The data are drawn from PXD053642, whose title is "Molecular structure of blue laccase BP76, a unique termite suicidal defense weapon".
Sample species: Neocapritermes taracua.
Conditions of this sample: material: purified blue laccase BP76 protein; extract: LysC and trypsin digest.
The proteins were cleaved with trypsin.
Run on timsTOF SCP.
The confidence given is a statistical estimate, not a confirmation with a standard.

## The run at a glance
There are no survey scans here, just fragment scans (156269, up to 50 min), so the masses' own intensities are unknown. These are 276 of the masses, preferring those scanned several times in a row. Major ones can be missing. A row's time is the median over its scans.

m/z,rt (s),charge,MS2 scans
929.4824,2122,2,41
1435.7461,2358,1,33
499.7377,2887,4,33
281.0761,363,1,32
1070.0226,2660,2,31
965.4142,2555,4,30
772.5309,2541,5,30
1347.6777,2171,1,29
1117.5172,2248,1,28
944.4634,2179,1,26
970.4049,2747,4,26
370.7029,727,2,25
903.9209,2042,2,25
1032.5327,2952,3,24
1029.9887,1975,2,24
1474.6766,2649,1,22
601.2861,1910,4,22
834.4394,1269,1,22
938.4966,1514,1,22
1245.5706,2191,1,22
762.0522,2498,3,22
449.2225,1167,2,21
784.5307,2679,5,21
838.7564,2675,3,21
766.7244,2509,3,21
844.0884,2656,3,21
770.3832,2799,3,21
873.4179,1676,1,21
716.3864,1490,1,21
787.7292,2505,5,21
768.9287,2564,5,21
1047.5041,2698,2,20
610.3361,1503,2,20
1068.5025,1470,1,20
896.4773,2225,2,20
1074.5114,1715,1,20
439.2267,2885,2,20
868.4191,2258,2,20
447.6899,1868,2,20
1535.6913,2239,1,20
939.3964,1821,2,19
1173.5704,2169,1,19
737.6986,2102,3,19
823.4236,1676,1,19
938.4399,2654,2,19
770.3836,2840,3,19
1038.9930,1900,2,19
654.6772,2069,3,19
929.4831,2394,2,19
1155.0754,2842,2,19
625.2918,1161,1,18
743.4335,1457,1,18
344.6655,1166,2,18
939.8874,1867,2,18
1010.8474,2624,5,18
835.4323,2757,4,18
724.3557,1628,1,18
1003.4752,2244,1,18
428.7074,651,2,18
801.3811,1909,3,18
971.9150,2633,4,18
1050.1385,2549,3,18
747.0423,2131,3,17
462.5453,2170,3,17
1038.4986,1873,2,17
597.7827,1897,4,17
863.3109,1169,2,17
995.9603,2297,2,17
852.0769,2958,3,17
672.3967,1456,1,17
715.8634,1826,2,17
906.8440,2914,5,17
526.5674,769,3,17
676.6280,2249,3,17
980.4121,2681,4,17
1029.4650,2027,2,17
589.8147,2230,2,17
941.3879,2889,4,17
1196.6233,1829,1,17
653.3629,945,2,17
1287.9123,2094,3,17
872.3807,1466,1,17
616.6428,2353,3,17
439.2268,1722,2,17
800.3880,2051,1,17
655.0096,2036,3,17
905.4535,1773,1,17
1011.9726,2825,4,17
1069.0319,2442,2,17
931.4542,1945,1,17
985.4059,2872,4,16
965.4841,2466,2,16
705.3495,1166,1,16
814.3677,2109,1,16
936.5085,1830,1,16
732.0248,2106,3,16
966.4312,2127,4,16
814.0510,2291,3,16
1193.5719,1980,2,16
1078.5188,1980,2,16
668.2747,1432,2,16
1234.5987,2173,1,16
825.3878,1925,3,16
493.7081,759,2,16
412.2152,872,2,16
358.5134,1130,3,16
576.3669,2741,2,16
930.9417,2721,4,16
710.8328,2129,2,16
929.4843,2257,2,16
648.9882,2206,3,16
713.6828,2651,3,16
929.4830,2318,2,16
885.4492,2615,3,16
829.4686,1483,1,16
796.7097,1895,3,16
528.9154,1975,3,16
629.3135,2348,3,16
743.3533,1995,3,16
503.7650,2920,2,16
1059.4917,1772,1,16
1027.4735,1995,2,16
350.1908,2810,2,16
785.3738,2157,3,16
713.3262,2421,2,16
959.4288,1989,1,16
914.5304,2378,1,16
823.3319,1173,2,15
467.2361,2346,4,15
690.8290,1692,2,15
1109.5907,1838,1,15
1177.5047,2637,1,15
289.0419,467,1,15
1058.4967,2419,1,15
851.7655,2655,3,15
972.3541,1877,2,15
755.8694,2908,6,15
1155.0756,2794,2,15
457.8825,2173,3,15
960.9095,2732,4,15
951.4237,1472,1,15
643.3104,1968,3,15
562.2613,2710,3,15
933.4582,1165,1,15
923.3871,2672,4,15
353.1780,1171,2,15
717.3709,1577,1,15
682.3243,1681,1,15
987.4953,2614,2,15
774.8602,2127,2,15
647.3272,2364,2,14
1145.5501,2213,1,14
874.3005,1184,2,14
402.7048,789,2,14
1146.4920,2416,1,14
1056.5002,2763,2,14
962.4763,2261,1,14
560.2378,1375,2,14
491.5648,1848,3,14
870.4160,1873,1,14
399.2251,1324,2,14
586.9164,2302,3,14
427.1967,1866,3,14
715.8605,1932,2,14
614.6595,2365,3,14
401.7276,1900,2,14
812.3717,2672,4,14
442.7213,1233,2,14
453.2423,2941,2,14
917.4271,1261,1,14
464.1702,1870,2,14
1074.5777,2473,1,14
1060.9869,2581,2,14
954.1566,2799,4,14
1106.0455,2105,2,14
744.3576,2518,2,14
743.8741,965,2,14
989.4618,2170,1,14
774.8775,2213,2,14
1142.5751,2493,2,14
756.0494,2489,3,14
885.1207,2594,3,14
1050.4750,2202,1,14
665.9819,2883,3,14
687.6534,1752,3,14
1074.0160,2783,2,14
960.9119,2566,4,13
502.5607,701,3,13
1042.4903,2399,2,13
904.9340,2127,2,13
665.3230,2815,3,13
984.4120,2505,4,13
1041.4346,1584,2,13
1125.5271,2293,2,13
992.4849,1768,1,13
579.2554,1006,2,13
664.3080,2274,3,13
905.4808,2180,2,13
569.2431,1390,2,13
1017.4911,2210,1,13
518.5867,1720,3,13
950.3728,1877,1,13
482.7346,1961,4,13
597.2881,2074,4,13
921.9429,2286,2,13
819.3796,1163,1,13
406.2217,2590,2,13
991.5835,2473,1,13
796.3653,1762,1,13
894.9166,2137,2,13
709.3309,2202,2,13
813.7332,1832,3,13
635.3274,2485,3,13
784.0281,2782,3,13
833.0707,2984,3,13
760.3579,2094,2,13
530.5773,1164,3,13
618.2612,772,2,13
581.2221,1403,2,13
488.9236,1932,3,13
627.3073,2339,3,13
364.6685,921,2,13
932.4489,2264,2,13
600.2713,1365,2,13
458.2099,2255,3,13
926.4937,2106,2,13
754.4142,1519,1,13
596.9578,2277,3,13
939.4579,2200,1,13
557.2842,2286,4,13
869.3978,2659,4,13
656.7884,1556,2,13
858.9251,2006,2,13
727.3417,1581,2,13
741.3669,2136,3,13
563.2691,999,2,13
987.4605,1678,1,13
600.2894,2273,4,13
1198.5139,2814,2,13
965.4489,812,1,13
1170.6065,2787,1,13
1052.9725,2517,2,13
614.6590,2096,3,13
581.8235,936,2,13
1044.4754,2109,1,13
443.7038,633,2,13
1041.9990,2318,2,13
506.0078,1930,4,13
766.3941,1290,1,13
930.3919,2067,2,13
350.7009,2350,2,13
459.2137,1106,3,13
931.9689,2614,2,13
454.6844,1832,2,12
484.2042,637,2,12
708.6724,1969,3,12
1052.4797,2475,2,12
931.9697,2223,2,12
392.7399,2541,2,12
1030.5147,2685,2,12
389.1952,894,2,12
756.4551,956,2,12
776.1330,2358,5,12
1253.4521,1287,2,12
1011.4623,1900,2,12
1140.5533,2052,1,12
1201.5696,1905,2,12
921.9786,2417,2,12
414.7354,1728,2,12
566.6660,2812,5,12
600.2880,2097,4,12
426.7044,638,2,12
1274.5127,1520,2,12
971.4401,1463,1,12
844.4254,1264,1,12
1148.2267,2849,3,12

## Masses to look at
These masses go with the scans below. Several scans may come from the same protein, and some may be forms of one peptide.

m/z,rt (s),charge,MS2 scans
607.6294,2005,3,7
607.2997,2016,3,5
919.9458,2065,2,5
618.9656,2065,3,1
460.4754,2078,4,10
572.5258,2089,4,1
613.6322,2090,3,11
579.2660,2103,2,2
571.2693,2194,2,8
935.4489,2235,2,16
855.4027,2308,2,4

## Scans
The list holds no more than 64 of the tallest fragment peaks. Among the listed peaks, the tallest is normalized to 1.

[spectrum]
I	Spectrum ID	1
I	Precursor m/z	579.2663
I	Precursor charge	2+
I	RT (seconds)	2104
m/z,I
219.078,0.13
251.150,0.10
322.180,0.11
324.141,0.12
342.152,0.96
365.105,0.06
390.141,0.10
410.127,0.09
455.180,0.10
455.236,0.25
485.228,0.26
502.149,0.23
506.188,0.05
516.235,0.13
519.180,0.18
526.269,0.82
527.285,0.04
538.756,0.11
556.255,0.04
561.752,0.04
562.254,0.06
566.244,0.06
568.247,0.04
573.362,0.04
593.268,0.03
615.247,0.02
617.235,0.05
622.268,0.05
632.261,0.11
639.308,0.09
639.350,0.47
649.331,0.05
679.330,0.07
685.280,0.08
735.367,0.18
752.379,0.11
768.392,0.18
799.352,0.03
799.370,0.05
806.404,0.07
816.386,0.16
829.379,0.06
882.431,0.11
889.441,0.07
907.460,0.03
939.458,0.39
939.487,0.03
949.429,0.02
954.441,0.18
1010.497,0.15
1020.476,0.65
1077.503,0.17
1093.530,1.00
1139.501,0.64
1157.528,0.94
Peak identities: 342.152 -> y(2), 1157.528 -> prec, 526.269 -> y(4), 639.350 -> y(5), 939.458 -> y(8), 455.236 -> y(3), 502.149 -> b(5)-NH3, 519.180 -> b(5), 768.392 -> y(6), 816.386 -> b(8), 1010.497 -> y(9), 219.078 -> b(2), 324.141 -> y(2)-H2O, 632.261 -> b(6), 882.431 -> y(7), 752.379 -> b(8)-CH4SO, 390.141 -> b(4), 455.180 -> b(5)-CH4SO, 685.280 -> b(7)-H2O, 889.441 -> b(9)-CH4SO, 799.370 -> b(8)-NH3, 615.247 -> b(6)-NH3
Top hit: M[Oxidation]AGNELAIHW
Chance of being right: 0.99

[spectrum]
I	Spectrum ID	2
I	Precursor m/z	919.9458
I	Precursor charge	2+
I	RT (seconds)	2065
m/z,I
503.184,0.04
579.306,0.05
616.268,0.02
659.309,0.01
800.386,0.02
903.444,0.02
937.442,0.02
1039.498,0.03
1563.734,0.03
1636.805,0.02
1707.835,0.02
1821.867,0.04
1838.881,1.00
Peak identities: 1838.881 -> prec, 579.306 -> y(5), 503.184 -> b(5), 1563.734 -> b(14), 1039.498 -> y(8), 1636.805 -> y(14), 616.268 -> b(6), 800.386 -> b(8), 1707.835 -> y(15), 937.442 -> b(9), 659.309 -> b(12)²⁺
Top hit: MAGNELAIHWHGVFQ[Deamidated]K
Chance of being right: 0.98

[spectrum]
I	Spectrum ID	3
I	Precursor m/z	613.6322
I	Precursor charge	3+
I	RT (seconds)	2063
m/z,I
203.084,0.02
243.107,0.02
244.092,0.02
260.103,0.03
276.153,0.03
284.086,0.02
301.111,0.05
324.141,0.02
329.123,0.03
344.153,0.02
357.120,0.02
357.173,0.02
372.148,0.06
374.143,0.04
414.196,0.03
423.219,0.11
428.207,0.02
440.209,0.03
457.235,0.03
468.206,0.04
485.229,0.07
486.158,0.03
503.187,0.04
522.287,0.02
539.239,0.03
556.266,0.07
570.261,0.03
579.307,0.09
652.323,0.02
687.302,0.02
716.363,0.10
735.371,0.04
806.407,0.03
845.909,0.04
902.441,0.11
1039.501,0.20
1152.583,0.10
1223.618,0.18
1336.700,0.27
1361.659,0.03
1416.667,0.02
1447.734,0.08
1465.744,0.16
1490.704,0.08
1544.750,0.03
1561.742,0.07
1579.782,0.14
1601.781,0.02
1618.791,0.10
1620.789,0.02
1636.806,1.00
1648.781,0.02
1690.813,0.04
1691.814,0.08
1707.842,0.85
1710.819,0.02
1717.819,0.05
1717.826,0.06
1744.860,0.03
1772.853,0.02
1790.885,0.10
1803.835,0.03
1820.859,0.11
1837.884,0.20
Same neutral mass as scan 2, in a different charge state and at about the same time. Recurring here: scan 2's b(5), y(5), y(8), y(14) and y(15).
Peak identities: 1636.806 -> y(14), 1707.842 -> y(15), 1336.700 -> y(11), 1039.501 -> y(8), 1223.618 -> y(10), 1465.744 -> y(12), 1579.782 -> y(13), 423.219 -> y(3), 902.441 -> y(7), 1152.583 -> y(9), 1618.791 -> y(14)-H2O, 716.363 -> y(6), 579.307 -> y(5), 1447.734 -> y(12)-H2O, 372.148 -> internal-AGNE, 301.111 -> internal-GNE, 845.909 -> y(15)-NH3²⁺, 1690.813 -> y(15)-NH3, 374.143 -> b(4), 503.187 -> b(5), 276.153 -> y(2), 414.196 -> internal-GNEL, 486.158 -> b(5)-NH3, 260.103 -> b(3), 357.173 -> internal-NEL, 203.084 -> b(2), 522.287 -> y(4), 324.141 -> internal-HW, 243.107 -> internal-AGN, 428.207 -> internal-NELA, 244.092 -> internal-NE, 357.120 -> b(4)-NH3, 687.302 -> b(7), 1416.667 -> b(13)
Top hit: MAGNELAIHWHGVFQ[Deamidated]K
Chance of being right: 0.99

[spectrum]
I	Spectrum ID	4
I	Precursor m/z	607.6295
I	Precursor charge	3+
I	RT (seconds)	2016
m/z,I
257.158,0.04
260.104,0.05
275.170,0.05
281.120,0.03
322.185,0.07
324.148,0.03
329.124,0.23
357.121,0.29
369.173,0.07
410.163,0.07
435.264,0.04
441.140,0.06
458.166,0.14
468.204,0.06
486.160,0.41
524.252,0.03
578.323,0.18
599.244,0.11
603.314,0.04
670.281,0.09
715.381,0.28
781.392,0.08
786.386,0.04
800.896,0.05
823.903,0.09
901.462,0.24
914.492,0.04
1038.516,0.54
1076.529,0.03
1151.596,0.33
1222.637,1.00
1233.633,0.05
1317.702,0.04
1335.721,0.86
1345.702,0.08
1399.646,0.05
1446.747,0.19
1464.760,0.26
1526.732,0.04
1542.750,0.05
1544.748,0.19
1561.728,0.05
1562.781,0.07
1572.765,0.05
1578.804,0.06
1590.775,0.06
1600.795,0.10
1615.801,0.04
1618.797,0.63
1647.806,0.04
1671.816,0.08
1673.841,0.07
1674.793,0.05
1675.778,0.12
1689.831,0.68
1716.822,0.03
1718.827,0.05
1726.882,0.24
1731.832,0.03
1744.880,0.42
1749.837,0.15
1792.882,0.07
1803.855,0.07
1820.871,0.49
Against scan 3, this peptide measures about 18.01 Da lighter. The peaks in common include scan 3's b(3). Shifted by that mass: that scan's y(14) to 1618.797, y(15) to 1689.831.
Peak identities: 1222.637 -> y(10), 1335.721 -> y(11), 1689.831 -> y(15), 1618.797 -> y(14), 1038.516 -> y(8), 1820.871 -> prec, 486.160 -> b(5), 1151.596 -> y(9), 357.121 -> b(4), 715.381 -> y(6), 1464.760 -> y(12), 901.462 -> y(7), 329.124 -> a(4), 1446.747 -> y(12)-H2O, 1544.748 -> y(13)-NH3, 578.323 -> y(5), 458.166 -> a(5), 599.244 -> b(6), 1600.795 -> y(14)-H2O, 670.281 -> b(7), 1671.816 -> y(15)-H2O, 781.392 -> y(13)²⁺, 322.185 -> internal-AIH, 1399.646 -> b(13), 800.896 -> y(14)-H2O²⁺, 260.104 -> b(3), 275.170 -> y(2), 603.314 -> y(10)-NH3²⁺, 435.264 -> internal-LAIH, 257.158 -> y(2)-H2O
Top hit: MAGN[Ammonia-loss]ELAIHWHGVFQK
Chance of being right: 0.75
Lower-ranked matches: another sequence or form (0.25)

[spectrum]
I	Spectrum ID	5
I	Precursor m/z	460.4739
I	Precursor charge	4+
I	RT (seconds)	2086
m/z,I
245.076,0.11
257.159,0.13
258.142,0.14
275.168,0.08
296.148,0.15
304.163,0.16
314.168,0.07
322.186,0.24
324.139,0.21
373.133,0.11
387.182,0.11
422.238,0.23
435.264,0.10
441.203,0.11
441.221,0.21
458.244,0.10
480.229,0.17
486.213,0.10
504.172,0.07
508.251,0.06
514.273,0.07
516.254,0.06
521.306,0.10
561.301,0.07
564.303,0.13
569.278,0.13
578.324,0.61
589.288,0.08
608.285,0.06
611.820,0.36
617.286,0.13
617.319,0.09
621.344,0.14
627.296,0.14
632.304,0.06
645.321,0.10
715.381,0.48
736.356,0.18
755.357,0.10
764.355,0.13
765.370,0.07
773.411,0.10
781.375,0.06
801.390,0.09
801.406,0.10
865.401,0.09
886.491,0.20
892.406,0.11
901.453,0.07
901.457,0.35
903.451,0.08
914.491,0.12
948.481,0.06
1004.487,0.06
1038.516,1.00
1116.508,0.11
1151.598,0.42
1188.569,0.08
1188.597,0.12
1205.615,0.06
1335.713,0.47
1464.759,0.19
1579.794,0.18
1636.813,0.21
Peak identities: 1038.516 -> y(8), 578.324 -> y(5), 715.381 -> y(6), 1335.713 -> y(11), 1151.598 -> y(9), 611.820 -> y(10)²⁺, 901.457 -> y(7), 322.186 -> internal-AIH, 422.238 -> y(3), 1636.813 -> y(14), 441.221 -> internal-HGVF, 1464.759 -> y(12), 1579.794 -> y(13), 480.229 -> internal-WHGV, 304.163 -> internal-GVF, 258.142 -> y(2)-NH3, 257.159 -> y(2)-H2O, 373.133 -> internal-AGN[Deamidated]E, 245.076 -> internal-N[Deamidated]E, 435.264 -> internal-LAIH, 521.306 -> y(4), 275.168 -> y(2), 504.172 -> b(5), 314.168 -> internal-ELA, 561.301 -> y(5)-NH3, 1205.615 -> y(10)-NH3
Top hit: MAGN[Deamidated]ELAIHWHGVFQK
Chance of being right: 0.90

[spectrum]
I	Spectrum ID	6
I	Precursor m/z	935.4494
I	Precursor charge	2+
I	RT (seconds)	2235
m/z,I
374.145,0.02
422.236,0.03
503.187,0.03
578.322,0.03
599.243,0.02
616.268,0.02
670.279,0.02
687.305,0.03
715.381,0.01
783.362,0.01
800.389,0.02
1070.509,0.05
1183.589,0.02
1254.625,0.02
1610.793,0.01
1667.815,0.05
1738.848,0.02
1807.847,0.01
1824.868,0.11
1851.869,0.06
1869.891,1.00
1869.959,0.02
Relative to scan 2, the neutral mass is about 31.01 Da heavier. Shared peaks include that scan's b(5), b(6) and b(8). Moved by the same mass: scan 2's y(8) to 1070.509, y(14) to 1667.815, y(15) to 1738.848.
Peak identities: 1869.891 -> prec, 1667.815 -> y(14), 1070.509 -> y(8), 578.322 -> y(5), 503.187 -> b(5), 422.236 -> y(3), 687.305 -> b(7), 1183.589 -> y(9), 670.279 -> b(7)-NH3, 1254.625 -> y(10), 616.268 -> b(6), 1738.848 -> y(15), 800.389 -> b(8), 599.243 -> b(6)-NH3, 374.145 -> b(4), 1610.793 -> y(13), 783.362 -> b(8)-NH3, 715.381 -> y(6)
Top hit: MAGNELAIHW[Dioxidation]HGVFQK
Chance of being right: 0.90

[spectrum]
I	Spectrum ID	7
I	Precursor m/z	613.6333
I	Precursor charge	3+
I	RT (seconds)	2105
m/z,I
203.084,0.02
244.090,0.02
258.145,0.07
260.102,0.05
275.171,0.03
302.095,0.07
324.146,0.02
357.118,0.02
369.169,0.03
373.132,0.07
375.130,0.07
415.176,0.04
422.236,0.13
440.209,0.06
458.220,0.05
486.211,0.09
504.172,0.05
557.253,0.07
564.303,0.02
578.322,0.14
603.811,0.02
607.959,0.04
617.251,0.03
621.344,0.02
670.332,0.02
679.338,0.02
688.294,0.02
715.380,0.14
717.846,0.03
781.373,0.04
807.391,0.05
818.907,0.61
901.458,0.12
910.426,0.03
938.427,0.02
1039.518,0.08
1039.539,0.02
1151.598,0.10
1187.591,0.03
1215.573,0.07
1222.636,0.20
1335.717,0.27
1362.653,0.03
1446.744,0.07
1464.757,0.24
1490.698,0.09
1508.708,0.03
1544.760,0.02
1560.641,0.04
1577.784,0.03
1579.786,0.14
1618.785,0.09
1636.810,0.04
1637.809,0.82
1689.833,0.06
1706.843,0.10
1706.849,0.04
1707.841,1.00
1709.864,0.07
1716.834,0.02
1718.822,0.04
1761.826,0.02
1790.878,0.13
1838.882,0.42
The same precursor as scan 3. A modification may sit on another residue here, which would move the fragments between the two sites. The peaks in common include scan 3's b(2), b(3), y(13), y(14) and y(15).
Peak identities: 1707.841 -> y(15), 818.907 -> y(14)²⁺, 1838.882 -> prec, 1335.717 -> y(11), 1464.757 -> y(12), 1222.636 -> y(10), 1579.786 -> y(13), 715.380 -> y(6), 578.322 -> y(5), 422.236 -> y(3), 901.458 -> y(7), 1151.598 -> y(9), 1618.785 -> y(14)-H2O, 1446.744 -> y(12)-H2O, 302.095 -> internal-GN[Deamidated]E, 375.130 -> b(4), 258.145 -> y(2)-NH3, 373.132 -> internal-AGN[Deamidated]E, 1689.833 -> y(15)-H2O, 504.172 -> b(5), 260.102 -> b(3), 1636.810 -> y(14), 415.176 -> internal-GN[Deamidated]EL, 607.959 -> prec-NH3³⁺, 617.251 -> b(6), 275.171 -> y(2), 244.090 -> internal-AGN[Deamidated], 203.084 -> b(2), 688.294 -> b(7), 357.118 -> b(4)-H2O, 938.427 -> b(9)
Top hit: MAGN[Deamidated]ELAIHWHGVFQK
Chance of being right: 0.99

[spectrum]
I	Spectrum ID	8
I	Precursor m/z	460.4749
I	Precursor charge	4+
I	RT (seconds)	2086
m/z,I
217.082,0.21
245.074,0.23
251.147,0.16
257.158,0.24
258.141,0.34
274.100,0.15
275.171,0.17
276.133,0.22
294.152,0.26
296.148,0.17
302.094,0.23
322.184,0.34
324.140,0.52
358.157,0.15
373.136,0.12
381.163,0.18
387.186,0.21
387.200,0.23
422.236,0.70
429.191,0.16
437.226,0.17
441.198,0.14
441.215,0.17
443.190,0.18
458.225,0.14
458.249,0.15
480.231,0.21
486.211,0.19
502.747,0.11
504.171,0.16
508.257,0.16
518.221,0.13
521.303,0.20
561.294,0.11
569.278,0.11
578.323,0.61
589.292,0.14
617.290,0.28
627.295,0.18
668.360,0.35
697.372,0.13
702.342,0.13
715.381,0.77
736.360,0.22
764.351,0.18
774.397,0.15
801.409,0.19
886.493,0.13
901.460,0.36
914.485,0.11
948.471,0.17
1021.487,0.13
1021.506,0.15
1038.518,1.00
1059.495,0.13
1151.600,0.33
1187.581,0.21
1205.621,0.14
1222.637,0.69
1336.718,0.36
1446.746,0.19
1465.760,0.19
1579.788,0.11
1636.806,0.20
Same precursor as scan 5 and at about the same time. Shared peaks include scan 5's y(4), y(5), y(6), y(7), y(8), y(9), y(13) and y(14).
Peak identities: 1038.518 -> y(8), 715.381 -> y(6), 422.236 -> y(3), 1222.637 -> y(10), 578.323 -> y(5), 324.140 -> internal-HW, 901.460 -> y(7), 668.360 -> y(11)²⁺, 322.184 -> internal-AIH, 258.141 -> y(2)-NH3, 1151.600 -> y(9), 294.152 -> internal-HGV, 257.158 -> y(2)-H2O, 302.094 -> internal-GN[Deamidated]E, 245.074 -> internal-N[Deamidated]E, 276.133 -> internal-FQ, 217.082 -> internal-N[Deamidated]E-CO, 480.231 -> internal-WHGV, 521.303 -> y(4), 1636.806 -> y(14), 1446.746 -> y(12)-H2O, 381.163 -> internal-WHG, 275.171 -> y(2), 437.226 -> internal-IHW, 296.148 -> internal-HW-CO, 504.171 -> b(5), 251.147 -> internal-IH, 429.191 -> internal-N[Deamidated]ELA, 358.157 -> internal-N[Deamidated]EL, 1205.621 -> y(10)-NH3, 1021.487 -> y(8)-NH3, 518.221 -> internal-HWHG, 561.294 -> y(5)-NH3, 1579.788 -> y(13)
Top hit: MAGN[Deamidated]ELAIHWHGVFQK
Chance of being right: 0.95

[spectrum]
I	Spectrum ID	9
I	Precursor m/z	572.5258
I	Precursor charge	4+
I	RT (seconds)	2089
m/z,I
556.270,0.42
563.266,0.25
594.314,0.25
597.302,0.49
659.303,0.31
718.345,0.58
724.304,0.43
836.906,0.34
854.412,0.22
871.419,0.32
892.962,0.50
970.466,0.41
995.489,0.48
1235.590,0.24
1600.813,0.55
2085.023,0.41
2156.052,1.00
Relative to scan 2, the neutral mass is about 448.20 Da heavier. The peaks in common include scan 2's b(12)²⁺. Shifted by that mass: scan 2's y(14) to 2085.023 (y(18) here), y(15) to 2156.052 (y(19) here).
Peak identities: 2156.052 -> y(19), 1600.813 -> y(13), 892.962 -> y(15)²⁺, 2085.023 -> y(18), 871.419 -> y(7), 659.303 -> b(12)²⁺, 854.412 -> y(7)-NH3
Top hit: MAGNELAIHWHGVFQKGTQY
Chance of being right: 0.85
Lower-ranked matches: another sequence or form (0.15)

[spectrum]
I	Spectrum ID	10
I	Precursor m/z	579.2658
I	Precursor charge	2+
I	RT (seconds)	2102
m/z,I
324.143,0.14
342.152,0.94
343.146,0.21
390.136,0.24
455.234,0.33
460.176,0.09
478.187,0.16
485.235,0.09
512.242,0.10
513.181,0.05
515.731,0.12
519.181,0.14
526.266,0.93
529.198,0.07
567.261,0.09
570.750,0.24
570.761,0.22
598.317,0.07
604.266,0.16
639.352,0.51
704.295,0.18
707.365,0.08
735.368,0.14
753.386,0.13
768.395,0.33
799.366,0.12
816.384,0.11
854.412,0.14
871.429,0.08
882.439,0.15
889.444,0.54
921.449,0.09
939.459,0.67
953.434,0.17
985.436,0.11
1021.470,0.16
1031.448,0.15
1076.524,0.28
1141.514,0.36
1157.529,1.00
The same precursor as scan 1 and at about the same time. Shared peaks include that scan's b(8), y(2), y(3), y(4), y(5), y(6), y(7) and y(8).
Peak identities: 1157.529 -> prec, 342.152 -> y(2), 526.266 -> y(4), 939.459 -> y(8), 889.444 -> b(9)-CH4SO, 639.352 -> y(5), 455.234 -> y(3), 768.395 -> y(6), 390.136 -> b(4), 570.761 -> prec-NH3²⁺, 953.434 -> b(9), 882.439 -> y(7), 519.181 -> b(5), 324.143 -> y(2)-H2O, 799.366 -> b(8)-NH3, 816.384 -> b(8), 921.449 -> y(8)-H2O
Top hit: M[Oxidation]AGNELAIHW
Chance of being right: 0.99

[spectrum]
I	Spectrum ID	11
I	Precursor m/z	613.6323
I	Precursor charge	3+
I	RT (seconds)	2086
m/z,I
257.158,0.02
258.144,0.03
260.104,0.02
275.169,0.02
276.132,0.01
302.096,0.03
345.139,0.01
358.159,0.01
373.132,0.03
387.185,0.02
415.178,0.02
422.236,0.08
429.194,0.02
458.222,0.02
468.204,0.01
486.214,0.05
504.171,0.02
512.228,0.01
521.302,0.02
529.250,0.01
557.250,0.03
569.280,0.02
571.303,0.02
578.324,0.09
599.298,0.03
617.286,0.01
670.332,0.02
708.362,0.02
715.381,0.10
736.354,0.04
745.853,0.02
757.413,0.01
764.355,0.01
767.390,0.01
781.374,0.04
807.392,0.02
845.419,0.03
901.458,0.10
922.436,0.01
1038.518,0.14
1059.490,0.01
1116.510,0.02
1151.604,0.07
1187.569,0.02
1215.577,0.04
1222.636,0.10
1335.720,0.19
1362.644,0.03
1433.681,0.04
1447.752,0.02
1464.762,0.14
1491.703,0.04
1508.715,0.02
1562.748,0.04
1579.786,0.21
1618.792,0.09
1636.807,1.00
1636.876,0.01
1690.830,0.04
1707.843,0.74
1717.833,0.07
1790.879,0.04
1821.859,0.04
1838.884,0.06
Same precursor as scan 3 and at about the same time. A modification may sit on another residue here, which would move the fragments between the two sites. Recurring here: that scan's b(3), y(13), y(14) and y(15).
Peak identities: 1636.807 -> y(14), 1707.843 -> y(15), 1579.786 -> y(13), 1335.720 -> y(11), 1464.762 -> y(12), 1038.518 -> y(8), 1222.636 -> y(10), 715.381 -> y(6), 901.458 -> y(7), 1618.792 -> y(14)-H2O, 578.324 -> y(5), 422.236 -> y(3), 1151.604 -> y(9), 1838.884 -> prec, 1690.830 -> y(15)-NH3, 1562.748 -> y(13)-NH3, 845.419 -> y(15)-H2O²⁺, 258.144 -> y(2)-NH3, 373.132 -> internal-AGN[Deamidated]E, 302.096 -> internal-GN[Deamidated]E, 260.104 -> b(3), 275.169 -> y(2), 429.194 -> internal-N[Deamidated]ELA, 257.158 -> y(2)-H2O, 415.178 -> internal-GN[Deamidated]EL, 521.302 -> y(4), 504.171 -> b(5), 358.159 -> internal-N[Deamidated]EL, 276.132 -> internal-FQ
Top hit: MAGN[Deamidated]ELAIHWHGVFQK
Chance of being right: 0.98

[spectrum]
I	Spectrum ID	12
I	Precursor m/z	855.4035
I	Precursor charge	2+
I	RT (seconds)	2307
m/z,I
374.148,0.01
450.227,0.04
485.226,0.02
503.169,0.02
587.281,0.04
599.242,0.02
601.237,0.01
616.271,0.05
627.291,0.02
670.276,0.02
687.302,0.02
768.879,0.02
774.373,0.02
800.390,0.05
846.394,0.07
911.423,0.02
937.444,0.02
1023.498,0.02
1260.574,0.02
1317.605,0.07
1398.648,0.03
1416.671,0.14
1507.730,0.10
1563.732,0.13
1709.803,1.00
Against scan 3, the neutral mass is about 129.08 Da lighter. Recurring here: scan 3's b(4), b(7) and b(13). Moved by the same mass: scan 3's y(5) to 450.227 (y(4) here), y(6) to 587.281 (y(5) here), y(9) to 1023.498 (y(8) here), y(14) to 1507.730 (y(13) here).
Peak identities: 1709.803 -> prec, 1416.671 -> b(13), 1563.732 -> b(14), 1507.730 -> y(13), 1317.605 -> b(12), 846.394 -> prec-H2O²⁺, 800.390 -> b(8), 616.271 -> b(6), 587.281 -> y(5), 450.227 -> y(4), 1398.648 -> b(13)-H2O, 599.242 -> b(6)-NH3, 670.276 -> b(7)-NH3, 1260.574 -> b(11), 937.444 -> b(9), 1023.498 -> y(8), 687.302 -> b(7), 374.148 -> b(4)
Top hit: MAGNELAIHWHGVFQ
Chance of being right: 0.99

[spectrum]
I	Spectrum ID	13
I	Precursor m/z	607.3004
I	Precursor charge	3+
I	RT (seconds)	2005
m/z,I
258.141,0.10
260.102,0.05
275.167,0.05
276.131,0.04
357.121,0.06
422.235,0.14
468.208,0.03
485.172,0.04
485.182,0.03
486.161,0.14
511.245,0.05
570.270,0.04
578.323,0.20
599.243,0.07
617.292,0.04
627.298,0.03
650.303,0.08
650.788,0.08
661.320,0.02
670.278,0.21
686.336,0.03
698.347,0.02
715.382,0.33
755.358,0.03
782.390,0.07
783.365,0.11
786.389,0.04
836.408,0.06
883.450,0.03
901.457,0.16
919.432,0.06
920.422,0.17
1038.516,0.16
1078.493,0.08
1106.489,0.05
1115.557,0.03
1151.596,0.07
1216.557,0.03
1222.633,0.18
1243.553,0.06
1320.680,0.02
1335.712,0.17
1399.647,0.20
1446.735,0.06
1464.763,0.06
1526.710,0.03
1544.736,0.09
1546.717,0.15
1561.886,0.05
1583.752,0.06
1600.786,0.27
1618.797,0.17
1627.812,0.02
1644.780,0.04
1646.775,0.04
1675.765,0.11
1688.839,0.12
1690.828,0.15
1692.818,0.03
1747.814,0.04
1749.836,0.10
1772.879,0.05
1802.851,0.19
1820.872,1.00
Compared with scan 5, the neutral mass is about 18.99 Da lighter. Shared peaks include scan 5's y(2), y(3), y(5), y(6), y(7), y(8), y(9) and y(11). Shifted by that mass: that scan's b(5) to 485.182.
Peak identities: 715.382 -> y(6), 1600.786 -> y(14)-NH3, 578.323 -> y(5), 1222.633 -> y(10), 1335.712 -> y(11), 901.457 -> y(7), 1038.516 -> y(8), 422.235 -> y(3), 1688.839 -> y(15), 258.141 -> y(2)-NH3, 650.303 -> b(12)²⁺, 1151.596 -> y(9), 782.390 -> b(8), 1446.735 -> y(12), 836.408 -> y(15)-NH3²⁺, 357.121 -> b(4)-NH3, 919.432 -> b(9), 511.245 -> y(8)-NH3²⁺, 260.102 -> b(3), 275.167 -> y(2), 485.182 -> b(5), 698.347 -> y(6)-NH3
Top hit: MAGNE[Dehydrated]LAIHWHGVFQK
Chance of being right: 0.85
Lower-ranked matches: another sequence or form (0.15)

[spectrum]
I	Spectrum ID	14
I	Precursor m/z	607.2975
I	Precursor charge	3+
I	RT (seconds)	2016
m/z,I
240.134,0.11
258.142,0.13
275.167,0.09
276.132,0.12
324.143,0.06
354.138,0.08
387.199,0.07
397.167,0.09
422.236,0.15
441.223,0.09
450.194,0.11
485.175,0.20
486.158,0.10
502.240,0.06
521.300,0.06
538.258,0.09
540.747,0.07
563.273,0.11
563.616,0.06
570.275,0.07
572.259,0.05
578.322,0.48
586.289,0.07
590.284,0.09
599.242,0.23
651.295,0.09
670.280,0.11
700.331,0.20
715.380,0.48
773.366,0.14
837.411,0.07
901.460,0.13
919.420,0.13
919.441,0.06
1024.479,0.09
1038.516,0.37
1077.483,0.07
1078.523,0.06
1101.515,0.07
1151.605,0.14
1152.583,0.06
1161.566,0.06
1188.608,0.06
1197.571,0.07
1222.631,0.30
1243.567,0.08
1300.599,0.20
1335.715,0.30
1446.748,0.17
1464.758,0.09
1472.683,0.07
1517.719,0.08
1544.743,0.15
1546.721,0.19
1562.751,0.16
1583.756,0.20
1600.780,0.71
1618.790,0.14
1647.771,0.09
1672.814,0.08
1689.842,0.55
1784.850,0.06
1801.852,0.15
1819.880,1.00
Same precursor as scan 13 and at about the same time. The peaks in common include scan 13's y(5), y(6), y(7), y(8), y(9), y(10), y(11) and y(12).
Peak identities: 1819.880 -> prec, 1600.780 -> y(14)-NH3, 715.380 -> y(6), 578.322 -> y(5), 1038.516 -> y(8), 1222.631 -> y(10), 1335.715 -> y(11), 485.175 -> b(5), 1446.748 -> y(12), 422.236 -> y(3), 773.366 -> b(14)²⁺, 1151.605 -> y(9), 901.460 -> y(7), 258.142 -> y(2)-NH3, 276.132 -> internal-FQ, 275.167 -> y(2), 354.138 -> internal-AGNE[Dehydrated], 919.441 -> b(9), 324.143 -> internal-HW, 521.300 -> y(4), 563.616 -> y(15)³⁺
Top hit: MAGNE[Dehydrated]LAIHWHGVFQK
Chance of being right: 0.75
Lower-ranked matches: another sequence or form (0.25)

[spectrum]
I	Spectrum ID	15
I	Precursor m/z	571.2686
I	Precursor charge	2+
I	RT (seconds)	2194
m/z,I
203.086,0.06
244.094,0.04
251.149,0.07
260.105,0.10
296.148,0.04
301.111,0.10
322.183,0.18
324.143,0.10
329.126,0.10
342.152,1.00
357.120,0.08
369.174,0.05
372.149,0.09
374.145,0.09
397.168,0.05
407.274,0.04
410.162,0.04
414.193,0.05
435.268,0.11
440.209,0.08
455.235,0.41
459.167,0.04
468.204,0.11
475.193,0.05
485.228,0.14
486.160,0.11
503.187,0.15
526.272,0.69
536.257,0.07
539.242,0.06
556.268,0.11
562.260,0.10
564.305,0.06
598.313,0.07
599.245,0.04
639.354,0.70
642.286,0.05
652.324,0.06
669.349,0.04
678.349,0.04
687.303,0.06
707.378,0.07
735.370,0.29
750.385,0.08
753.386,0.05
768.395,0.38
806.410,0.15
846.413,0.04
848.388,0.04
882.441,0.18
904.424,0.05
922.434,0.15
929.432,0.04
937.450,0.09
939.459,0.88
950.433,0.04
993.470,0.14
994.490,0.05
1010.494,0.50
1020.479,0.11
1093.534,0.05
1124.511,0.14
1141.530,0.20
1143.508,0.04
Against scan 10, the neutral mass is about 15.99 Da lighter. Shared peaks include scan 10's y(2), y(3), y(4), y(5), y(6), y(7) and y(8). Moved by the same mass: scan 10's b(4) to 374.145, b(5) to 503.187, b(9) to 937.450.
Peak identities: 342.152 -> y(2), 939.459 -> y(8), 639.354 -> y(5), 526.272 -> y(4), 1010.494 -> y(9), 455.235 -> y(3), 768.395 -> y(6), 1141.530 -> prec, 322.183 -> internal-AIH, 882.441 -> y(7), 503.187 -> b(5), 922.434 -> y(8)-NH3, 993.470 -> y(9)-NH3, 486.160 -> b(5)-NH3, 435.268 -> internal-LAIH, 562.260 -> prec-H2O²⁺, 301.111 -> internal-GNE, 324.143 -> y(2)-H2O, 260.105 -> b(3), 374.145 -> b(4), 372.149 -> internal-AGNE, 937.450 -> b(9), 357.120 -> b(4)-NH3, 750.385 -> y(6)-H2O, 251.149 -> internal-IH, 687.303 -> b(7), 475.193 -> a(5), 414.193 -> internal-GNEL, 599.245 -> b(6)-NH3
Top hit: MAGNELAIHW
Chance of being right: 0.99

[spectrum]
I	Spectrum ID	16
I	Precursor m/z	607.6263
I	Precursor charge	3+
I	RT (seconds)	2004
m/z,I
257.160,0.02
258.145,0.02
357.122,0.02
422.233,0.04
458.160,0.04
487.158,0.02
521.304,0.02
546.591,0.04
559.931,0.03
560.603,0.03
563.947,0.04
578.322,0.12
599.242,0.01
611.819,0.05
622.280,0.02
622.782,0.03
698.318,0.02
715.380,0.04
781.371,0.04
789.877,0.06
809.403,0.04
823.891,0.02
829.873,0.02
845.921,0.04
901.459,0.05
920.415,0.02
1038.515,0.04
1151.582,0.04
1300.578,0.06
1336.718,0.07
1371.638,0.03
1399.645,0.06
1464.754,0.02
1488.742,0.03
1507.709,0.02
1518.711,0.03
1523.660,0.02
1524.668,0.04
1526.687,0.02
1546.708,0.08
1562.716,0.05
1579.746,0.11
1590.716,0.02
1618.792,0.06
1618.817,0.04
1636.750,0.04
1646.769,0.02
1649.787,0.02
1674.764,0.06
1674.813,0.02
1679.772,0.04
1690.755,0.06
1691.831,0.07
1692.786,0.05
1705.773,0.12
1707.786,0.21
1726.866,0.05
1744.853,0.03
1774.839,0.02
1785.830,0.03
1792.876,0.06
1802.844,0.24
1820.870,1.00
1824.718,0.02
Against scan 13, the neutral mass is about 0.98 Da heavier. Shared peaks include scan 13's y(3), y(5), y(6), y(7), y(8) and y(9). Shifted by that mass: scan 13's b(9) to 920.415.
Peak identities: 1820.870 -> prec, 578.322 -> y(5), 1546.708 -> b(14), 1399.645 -> b(13), 1300.578 -> b(12), 1674.764 -> b(15), 611.819 -> y(10)²⁺, 901.459 -> y(7), 715.380 -> y(6), 1618.817 -> y(14), 1151.582 -> y(9), 1038.515 -> y(8), 563.947 -> y(15)³⁺, 422.233 -> y(3), 1371.638 -> a(13), 1518.711 -> a(14), 1464.754 -> y(12), 357.122 -> b(4), 257.160 -> y(2)-H2O, 1646.769 -> a(15), 622.280 -> b(11)²⁺, 920.415 -> b(9), 258.145 -> y(2)-NH3, 521.304 -> y(4), 599.242 -> b(6)
Top hit: MAGN[Ammonia-loss]ELAIHWHGVFQK
Chance of being right: 0.70
Lower-ranked matches: another sequence or form (0.30)

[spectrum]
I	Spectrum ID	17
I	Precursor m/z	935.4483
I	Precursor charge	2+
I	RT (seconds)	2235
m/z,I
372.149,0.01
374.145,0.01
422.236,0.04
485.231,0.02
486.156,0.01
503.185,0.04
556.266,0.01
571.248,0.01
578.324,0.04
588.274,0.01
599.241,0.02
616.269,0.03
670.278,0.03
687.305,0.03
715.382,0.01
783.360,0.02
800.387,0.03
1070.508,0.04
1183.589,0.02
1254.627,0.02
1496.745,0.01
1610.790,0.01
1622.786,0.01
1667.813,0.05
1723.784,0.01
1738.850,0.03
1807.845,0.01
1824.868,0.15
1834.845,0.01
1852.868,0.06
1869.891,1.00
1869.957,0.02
The same precursor as scan 6 and at about the same time. Shared peaks include that scan's y(5), y(6), y(8), y(9), y(10), y(13), y(14) and y(15).
Peak identities: 1869.891 -> prec, 1667.813 -> y(14), 1070.508 -> y(8), 578.324 -> y(5), 422.236 -> y(3), 503.185 -> b(5), 687.305 -> b(7), 616.269 -> b(6), 670.278 -> b(7)-NH3, 800.387 -> b(8), 1738.850 -> y(15), 1183.589 -> y(9), 783.360 -> b(8)-NH3, 599.241 -> b(6)-NH3, 1254.627 -> y(10), 715.382 -> y(6), 374.145 -> b(4), 588.274 -> a(6), 1496.745 -> y(12), 1610.790 -> y(13), 486.156 -> b(5)-NH3, 372.149 -> internal-AGNE, 1723.784 -> b(15)
Top hit: MAGNELAIHW[Dioxidation]HGVFQK
Chance of being right: 0.90

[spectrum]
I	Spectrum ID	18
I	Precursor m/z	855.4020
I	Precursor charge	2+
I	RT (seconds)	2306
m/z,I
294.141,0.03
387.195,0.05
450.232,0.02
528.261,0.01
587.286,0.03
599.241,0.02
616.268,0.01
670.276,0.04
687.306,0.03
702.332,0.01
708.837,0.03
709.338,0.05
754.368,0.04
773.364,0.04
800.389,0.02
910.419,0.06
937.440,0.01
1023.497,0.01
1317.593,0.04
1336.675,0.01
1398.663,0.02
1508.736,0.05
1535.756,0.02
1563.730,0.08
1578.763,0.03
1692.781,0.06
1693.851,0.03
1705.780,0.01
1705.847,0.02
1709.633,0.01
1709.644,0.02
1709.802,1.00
The same precursor as scan 12 and at about the same time. The peaks in common include that scan's b(7), b(8), b(9), b(12), b(14), y(4), y(5) and y(8).
Peak identities: 1709.802 -> prec, 1563.730 -> b(14), 910.419 -> y(7), 754.368 -> y(13)²⁺, 773.364 -> y(6), 1317.593 -> b(12), 670.276 -> b(7)-NH3, 1578.763 -> y(14), 294.141 -> y(2), 687.306 -> b(7), 587.286 -> y(5), 708.837 -> b(13)²⁺, 450.232 -> y(4), 599.241 -> b(6)-NH3, 800.389 -> b(8), 1398.663 -> b(13)-H2O, 937.440 -> b(9), 616.268 -> b(6), 1023.497 -> y(8), 1336.675 -> y(11)
Top hit: MAGNELAIHWHGVFQ
Chance of being right: 0.99

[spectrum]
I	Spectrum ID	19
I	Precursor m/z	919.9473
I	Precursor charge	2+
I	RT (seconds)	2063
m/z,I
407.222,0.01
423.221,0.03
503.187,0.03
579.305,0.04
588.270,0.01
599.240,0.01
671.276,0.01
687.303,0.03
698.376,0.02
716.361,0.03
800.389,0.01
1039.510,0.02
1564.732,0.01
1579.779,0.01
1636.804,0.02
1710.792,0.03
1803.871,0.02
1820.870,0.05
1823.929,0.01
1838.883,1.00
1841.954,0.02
Same precursor as scan 2 and at about the same time. Recurring here: that scan's b(5), b(8), y(5), y(8) and y(14).
Peak identities: 1838.883 -> prec, 579.305 -> y(5), 503.187 -> b(5), 687.303 -> b(7), 716.361 -> y(6), 423.221 -> y(3), 1636.804 -> y(14), 1039.510 -> y(8), 1579.779 -> y(13), 800.389 -> b(8), 599.240 -> b(6)-NH3
Top hit: MAGNELAIHWHGVFQ[Deamidated]K
Chance of being right: 0.90

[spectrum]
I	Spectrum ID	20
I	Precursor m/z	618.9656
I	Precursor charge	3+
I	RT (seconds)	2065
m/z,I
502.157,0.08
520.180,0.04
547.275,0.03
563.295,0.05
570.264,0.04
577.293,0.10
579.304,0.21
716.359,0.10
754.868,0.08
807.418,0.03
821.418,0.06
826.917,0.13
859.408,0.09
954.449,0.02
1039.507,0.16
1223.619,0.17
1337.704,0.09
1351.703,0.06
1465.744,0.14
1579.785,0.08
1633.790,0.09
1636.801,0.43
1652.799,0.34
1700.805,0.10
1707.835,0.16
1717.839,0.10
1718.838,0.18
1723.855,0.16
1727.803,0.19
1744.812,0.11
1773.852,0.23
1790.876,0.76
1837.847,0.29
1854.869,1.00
Compared with scan 19, this peptide measures about 15.99 Da heavier. Shared peaks include scan 19's y(5), y(6), y(8), y(13) and y(14).
Peak identities: 1854.869 -> prec, 1636.801 -> y(14), 579.304 -> y(5), 1223.619 -> y(10), 1039.507 -> y(8), 1707.835 -> y(15), 1465.744 -> y(12), 716.359 -> y(6), 1579.785 -> y(13), 502.157 -> b(5)-NH3, 570.264 -> b(10)²⁺
Top hit: M[Oxidation]AGNELAIHWHGVFQ[Deamidated]K
Chance of being right: 0.95

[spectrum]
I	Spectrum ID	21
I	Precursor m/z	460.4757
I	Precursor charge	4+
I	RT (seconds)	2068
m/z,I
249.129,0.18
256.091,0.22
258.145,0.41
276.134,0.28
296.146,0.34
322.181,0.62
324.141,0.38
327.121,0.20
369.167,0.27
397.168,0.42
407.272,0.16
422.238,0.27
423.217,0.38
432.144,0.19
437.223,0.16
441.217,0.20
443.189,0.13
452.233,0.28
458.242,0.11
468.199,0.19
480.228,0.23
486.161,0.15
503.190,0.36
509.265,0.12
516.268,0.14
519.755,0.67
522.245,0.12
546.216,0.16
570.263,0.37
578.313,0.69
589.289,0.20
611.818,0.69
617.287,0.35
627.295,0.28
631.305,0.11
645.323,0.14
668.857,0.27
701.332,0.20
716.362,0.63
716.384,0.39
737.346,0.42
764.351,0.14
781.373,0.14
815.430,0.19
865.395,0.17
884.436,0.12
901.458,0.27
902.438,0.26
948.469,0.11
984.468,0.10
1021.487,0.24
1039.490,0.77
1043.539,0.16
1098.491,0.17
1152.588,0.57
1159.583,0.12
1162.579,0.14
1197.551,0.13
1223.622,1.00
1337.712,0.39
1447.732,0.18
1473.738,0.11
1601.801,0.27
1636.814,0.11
Same neutral mass as scan 3, at another charge and at about the same time. Shared peaks include scan 3's b(5), y(3), y(6), y(7), y(8), y(9), y(10) and y(14).
Peak identities: 1223.622 -> y(10), 1039.490 -> y(8), 716.362 -> y(6), 1152.588 -> y(9), 258.145 -> y(2)-H2O, 423.217 -> y(3), 503.190 -> b(5), 668.857 -> y(11)²⁺, 902.438 -> y(7), 480.228 -> internal-WHGV, 1447.732 -> y(12)-H2O, 437.223 -> internal-IHW, 486.161 -> b(5)-NH3, 1636.814 -> y(14)
Top hit: MAGNELAIHWHGVFQ[Deamidated]K
Chance of being right: 0.95

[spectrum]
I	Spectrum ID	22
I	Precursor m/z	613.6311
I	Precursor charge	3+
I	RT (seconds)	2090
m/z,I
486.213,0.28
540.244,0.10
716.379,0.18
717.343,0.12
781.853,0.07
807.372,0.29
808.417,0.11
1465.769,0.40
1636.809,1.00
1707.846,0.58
Peak identities: 1636.809 -> y(14), 1707.846 -> y(15), 1465.769 -> y(12), 716.379 -> y(6)
Top hit: MAGNELAIHWHGVFQ[Deamidated]K
Chance of being right: 0.30
Lower-ranked matches: another sequence or form (0.70)

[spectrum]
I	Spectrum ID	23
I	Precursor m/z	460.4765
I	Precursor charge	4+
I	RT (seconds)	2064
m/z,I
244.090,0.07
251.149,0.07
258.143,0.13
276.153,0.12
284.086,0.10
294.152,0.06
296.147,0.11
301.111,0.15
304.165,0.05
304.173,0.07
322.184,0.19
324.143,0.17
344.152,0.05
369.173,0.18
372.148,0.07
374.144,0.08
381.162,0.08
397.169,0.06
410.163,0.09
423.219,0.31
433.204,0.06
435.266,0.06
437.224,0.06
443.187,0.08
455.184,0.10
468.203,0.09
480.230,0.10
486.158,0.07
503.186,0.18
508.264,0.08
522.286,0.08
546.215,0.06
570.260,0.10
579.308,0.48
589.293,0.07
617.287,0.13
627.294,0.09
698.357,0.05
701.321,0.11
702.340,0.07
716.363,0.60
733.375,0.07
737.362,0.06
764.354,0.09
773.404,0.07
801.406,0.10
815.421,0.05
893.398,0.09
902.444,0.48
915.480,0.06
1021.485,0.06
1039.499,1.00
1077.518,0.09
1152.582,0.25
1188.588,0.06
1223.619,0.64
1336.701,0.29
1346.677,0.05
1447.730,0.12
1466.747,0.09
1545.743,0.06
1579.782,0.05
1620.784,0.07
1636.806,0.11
Same neutral mass as scan 2, at another charge and at about the same time. Recurring here: scan 2's b(5), y(5), y(8) and y(14).
Peak identities: 1039.499 -> y(8), 1223.619 -> y(10), 716.363 -> y(6), 579.308 -> y(5), 902.444 -> y(7), 423.219 -> y(3), 1336.701 -> y(11), 1152.582 -> y(9), 322.184 -> internal-AIH, 503.186 -> b(5), 324.143 -> internal-HW, 301.111 -> internal-GNE, 258.143 -> y(2)-H2O, 276.153 -> y(2), 1447.730 -> y(12)-H2O, 296.147 -> internal-HW-CO, 1636.806 -> y(14), 480.230 -> internal-WHGV, 374.144 -> b(4), 508.264 -> internal-AIHW, 522.286 -> y(4), 381.162 -> internal-WHG, 486.158 -> b(5)-NH3, 733.375 -> y(12)²⁺, 372.148 -> internal-AGNE, 251.149 -> internal-IH, 244.090 -> internal-NE, 433.204 -> internal-GVFQ[Deamidated], 435.266 -> internal-LAIH, 437.224 -> internal-IHW, 294.152 -> internal-HGV, 304.165 -> internal-GVF, 1579.782 -> y(13)
Top hit: MAGNELAIHWHGVFQ[Deamidated]K
Chance of being right: 0.99

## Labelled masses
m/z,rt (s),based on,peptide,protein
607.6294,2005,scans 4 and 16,MAGN[Ammonia-loss]ELAIHWHGVFQK (uncertain),"Laccase BP76 (A0A0S3AND7), if the peptide is right"
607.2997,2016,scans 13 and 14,MAGNE[Dehydrated]LAIHWHGVFQK,Laccase BP76 (A0A0S3AND7)
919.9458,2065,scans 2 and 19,MAGNELAIHWHGVFQ[Deamidated]K,Laccase BP76 (A0A0S3AND7)
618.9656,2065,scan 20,M[Oxidation]AGNELAIHWHGVFQ[Deamidated]K,Laccase BP76 (A0A0S3AND7)
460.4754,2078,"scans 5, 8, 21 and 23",MAGNELAIHWHGVFQ[Deamidated]K,Laccase BP76 (A0A0S3AND7)
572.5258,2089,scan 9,MAGNELAIHWHGVFQKGTQY,Laccase BP76 (A0A0S3AND7)
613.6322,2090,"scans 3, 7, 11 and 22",MAGN[Deamidated]ELAIHWHGVFQK,Laccase BP76 (A0A0S3AND7)
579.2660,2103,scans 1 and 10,M[Oxidation]AGNELAIHW,Laccase BP76 (A0A0S3AND7)
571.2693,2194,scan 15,MAGNELAIHW,Laccase BP76 (A0A0S3AND7)
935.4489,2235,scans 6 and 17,MAGNELAIHW[Dioxidation]HGVFQK,Laccase BP76 (A0A0S3AND7)
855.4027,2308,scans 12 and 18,MAGNELAIHWHGVFQ,Laccase BP76 (A0A0S3AND7)

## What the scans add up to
- Scans 1, 2, 3, 5, 6, 7, 8, 9, 10, 11, 12, 13, 15, 17, 18, 19, 20, 21 and 23: 4 peptides of Laccase BP76 (A0A0S3AND7, Neocapritermes taracua). These scans cover residues 130-149 of its 657 residues. Scans 4, 14, 16 and 22 may belong here too.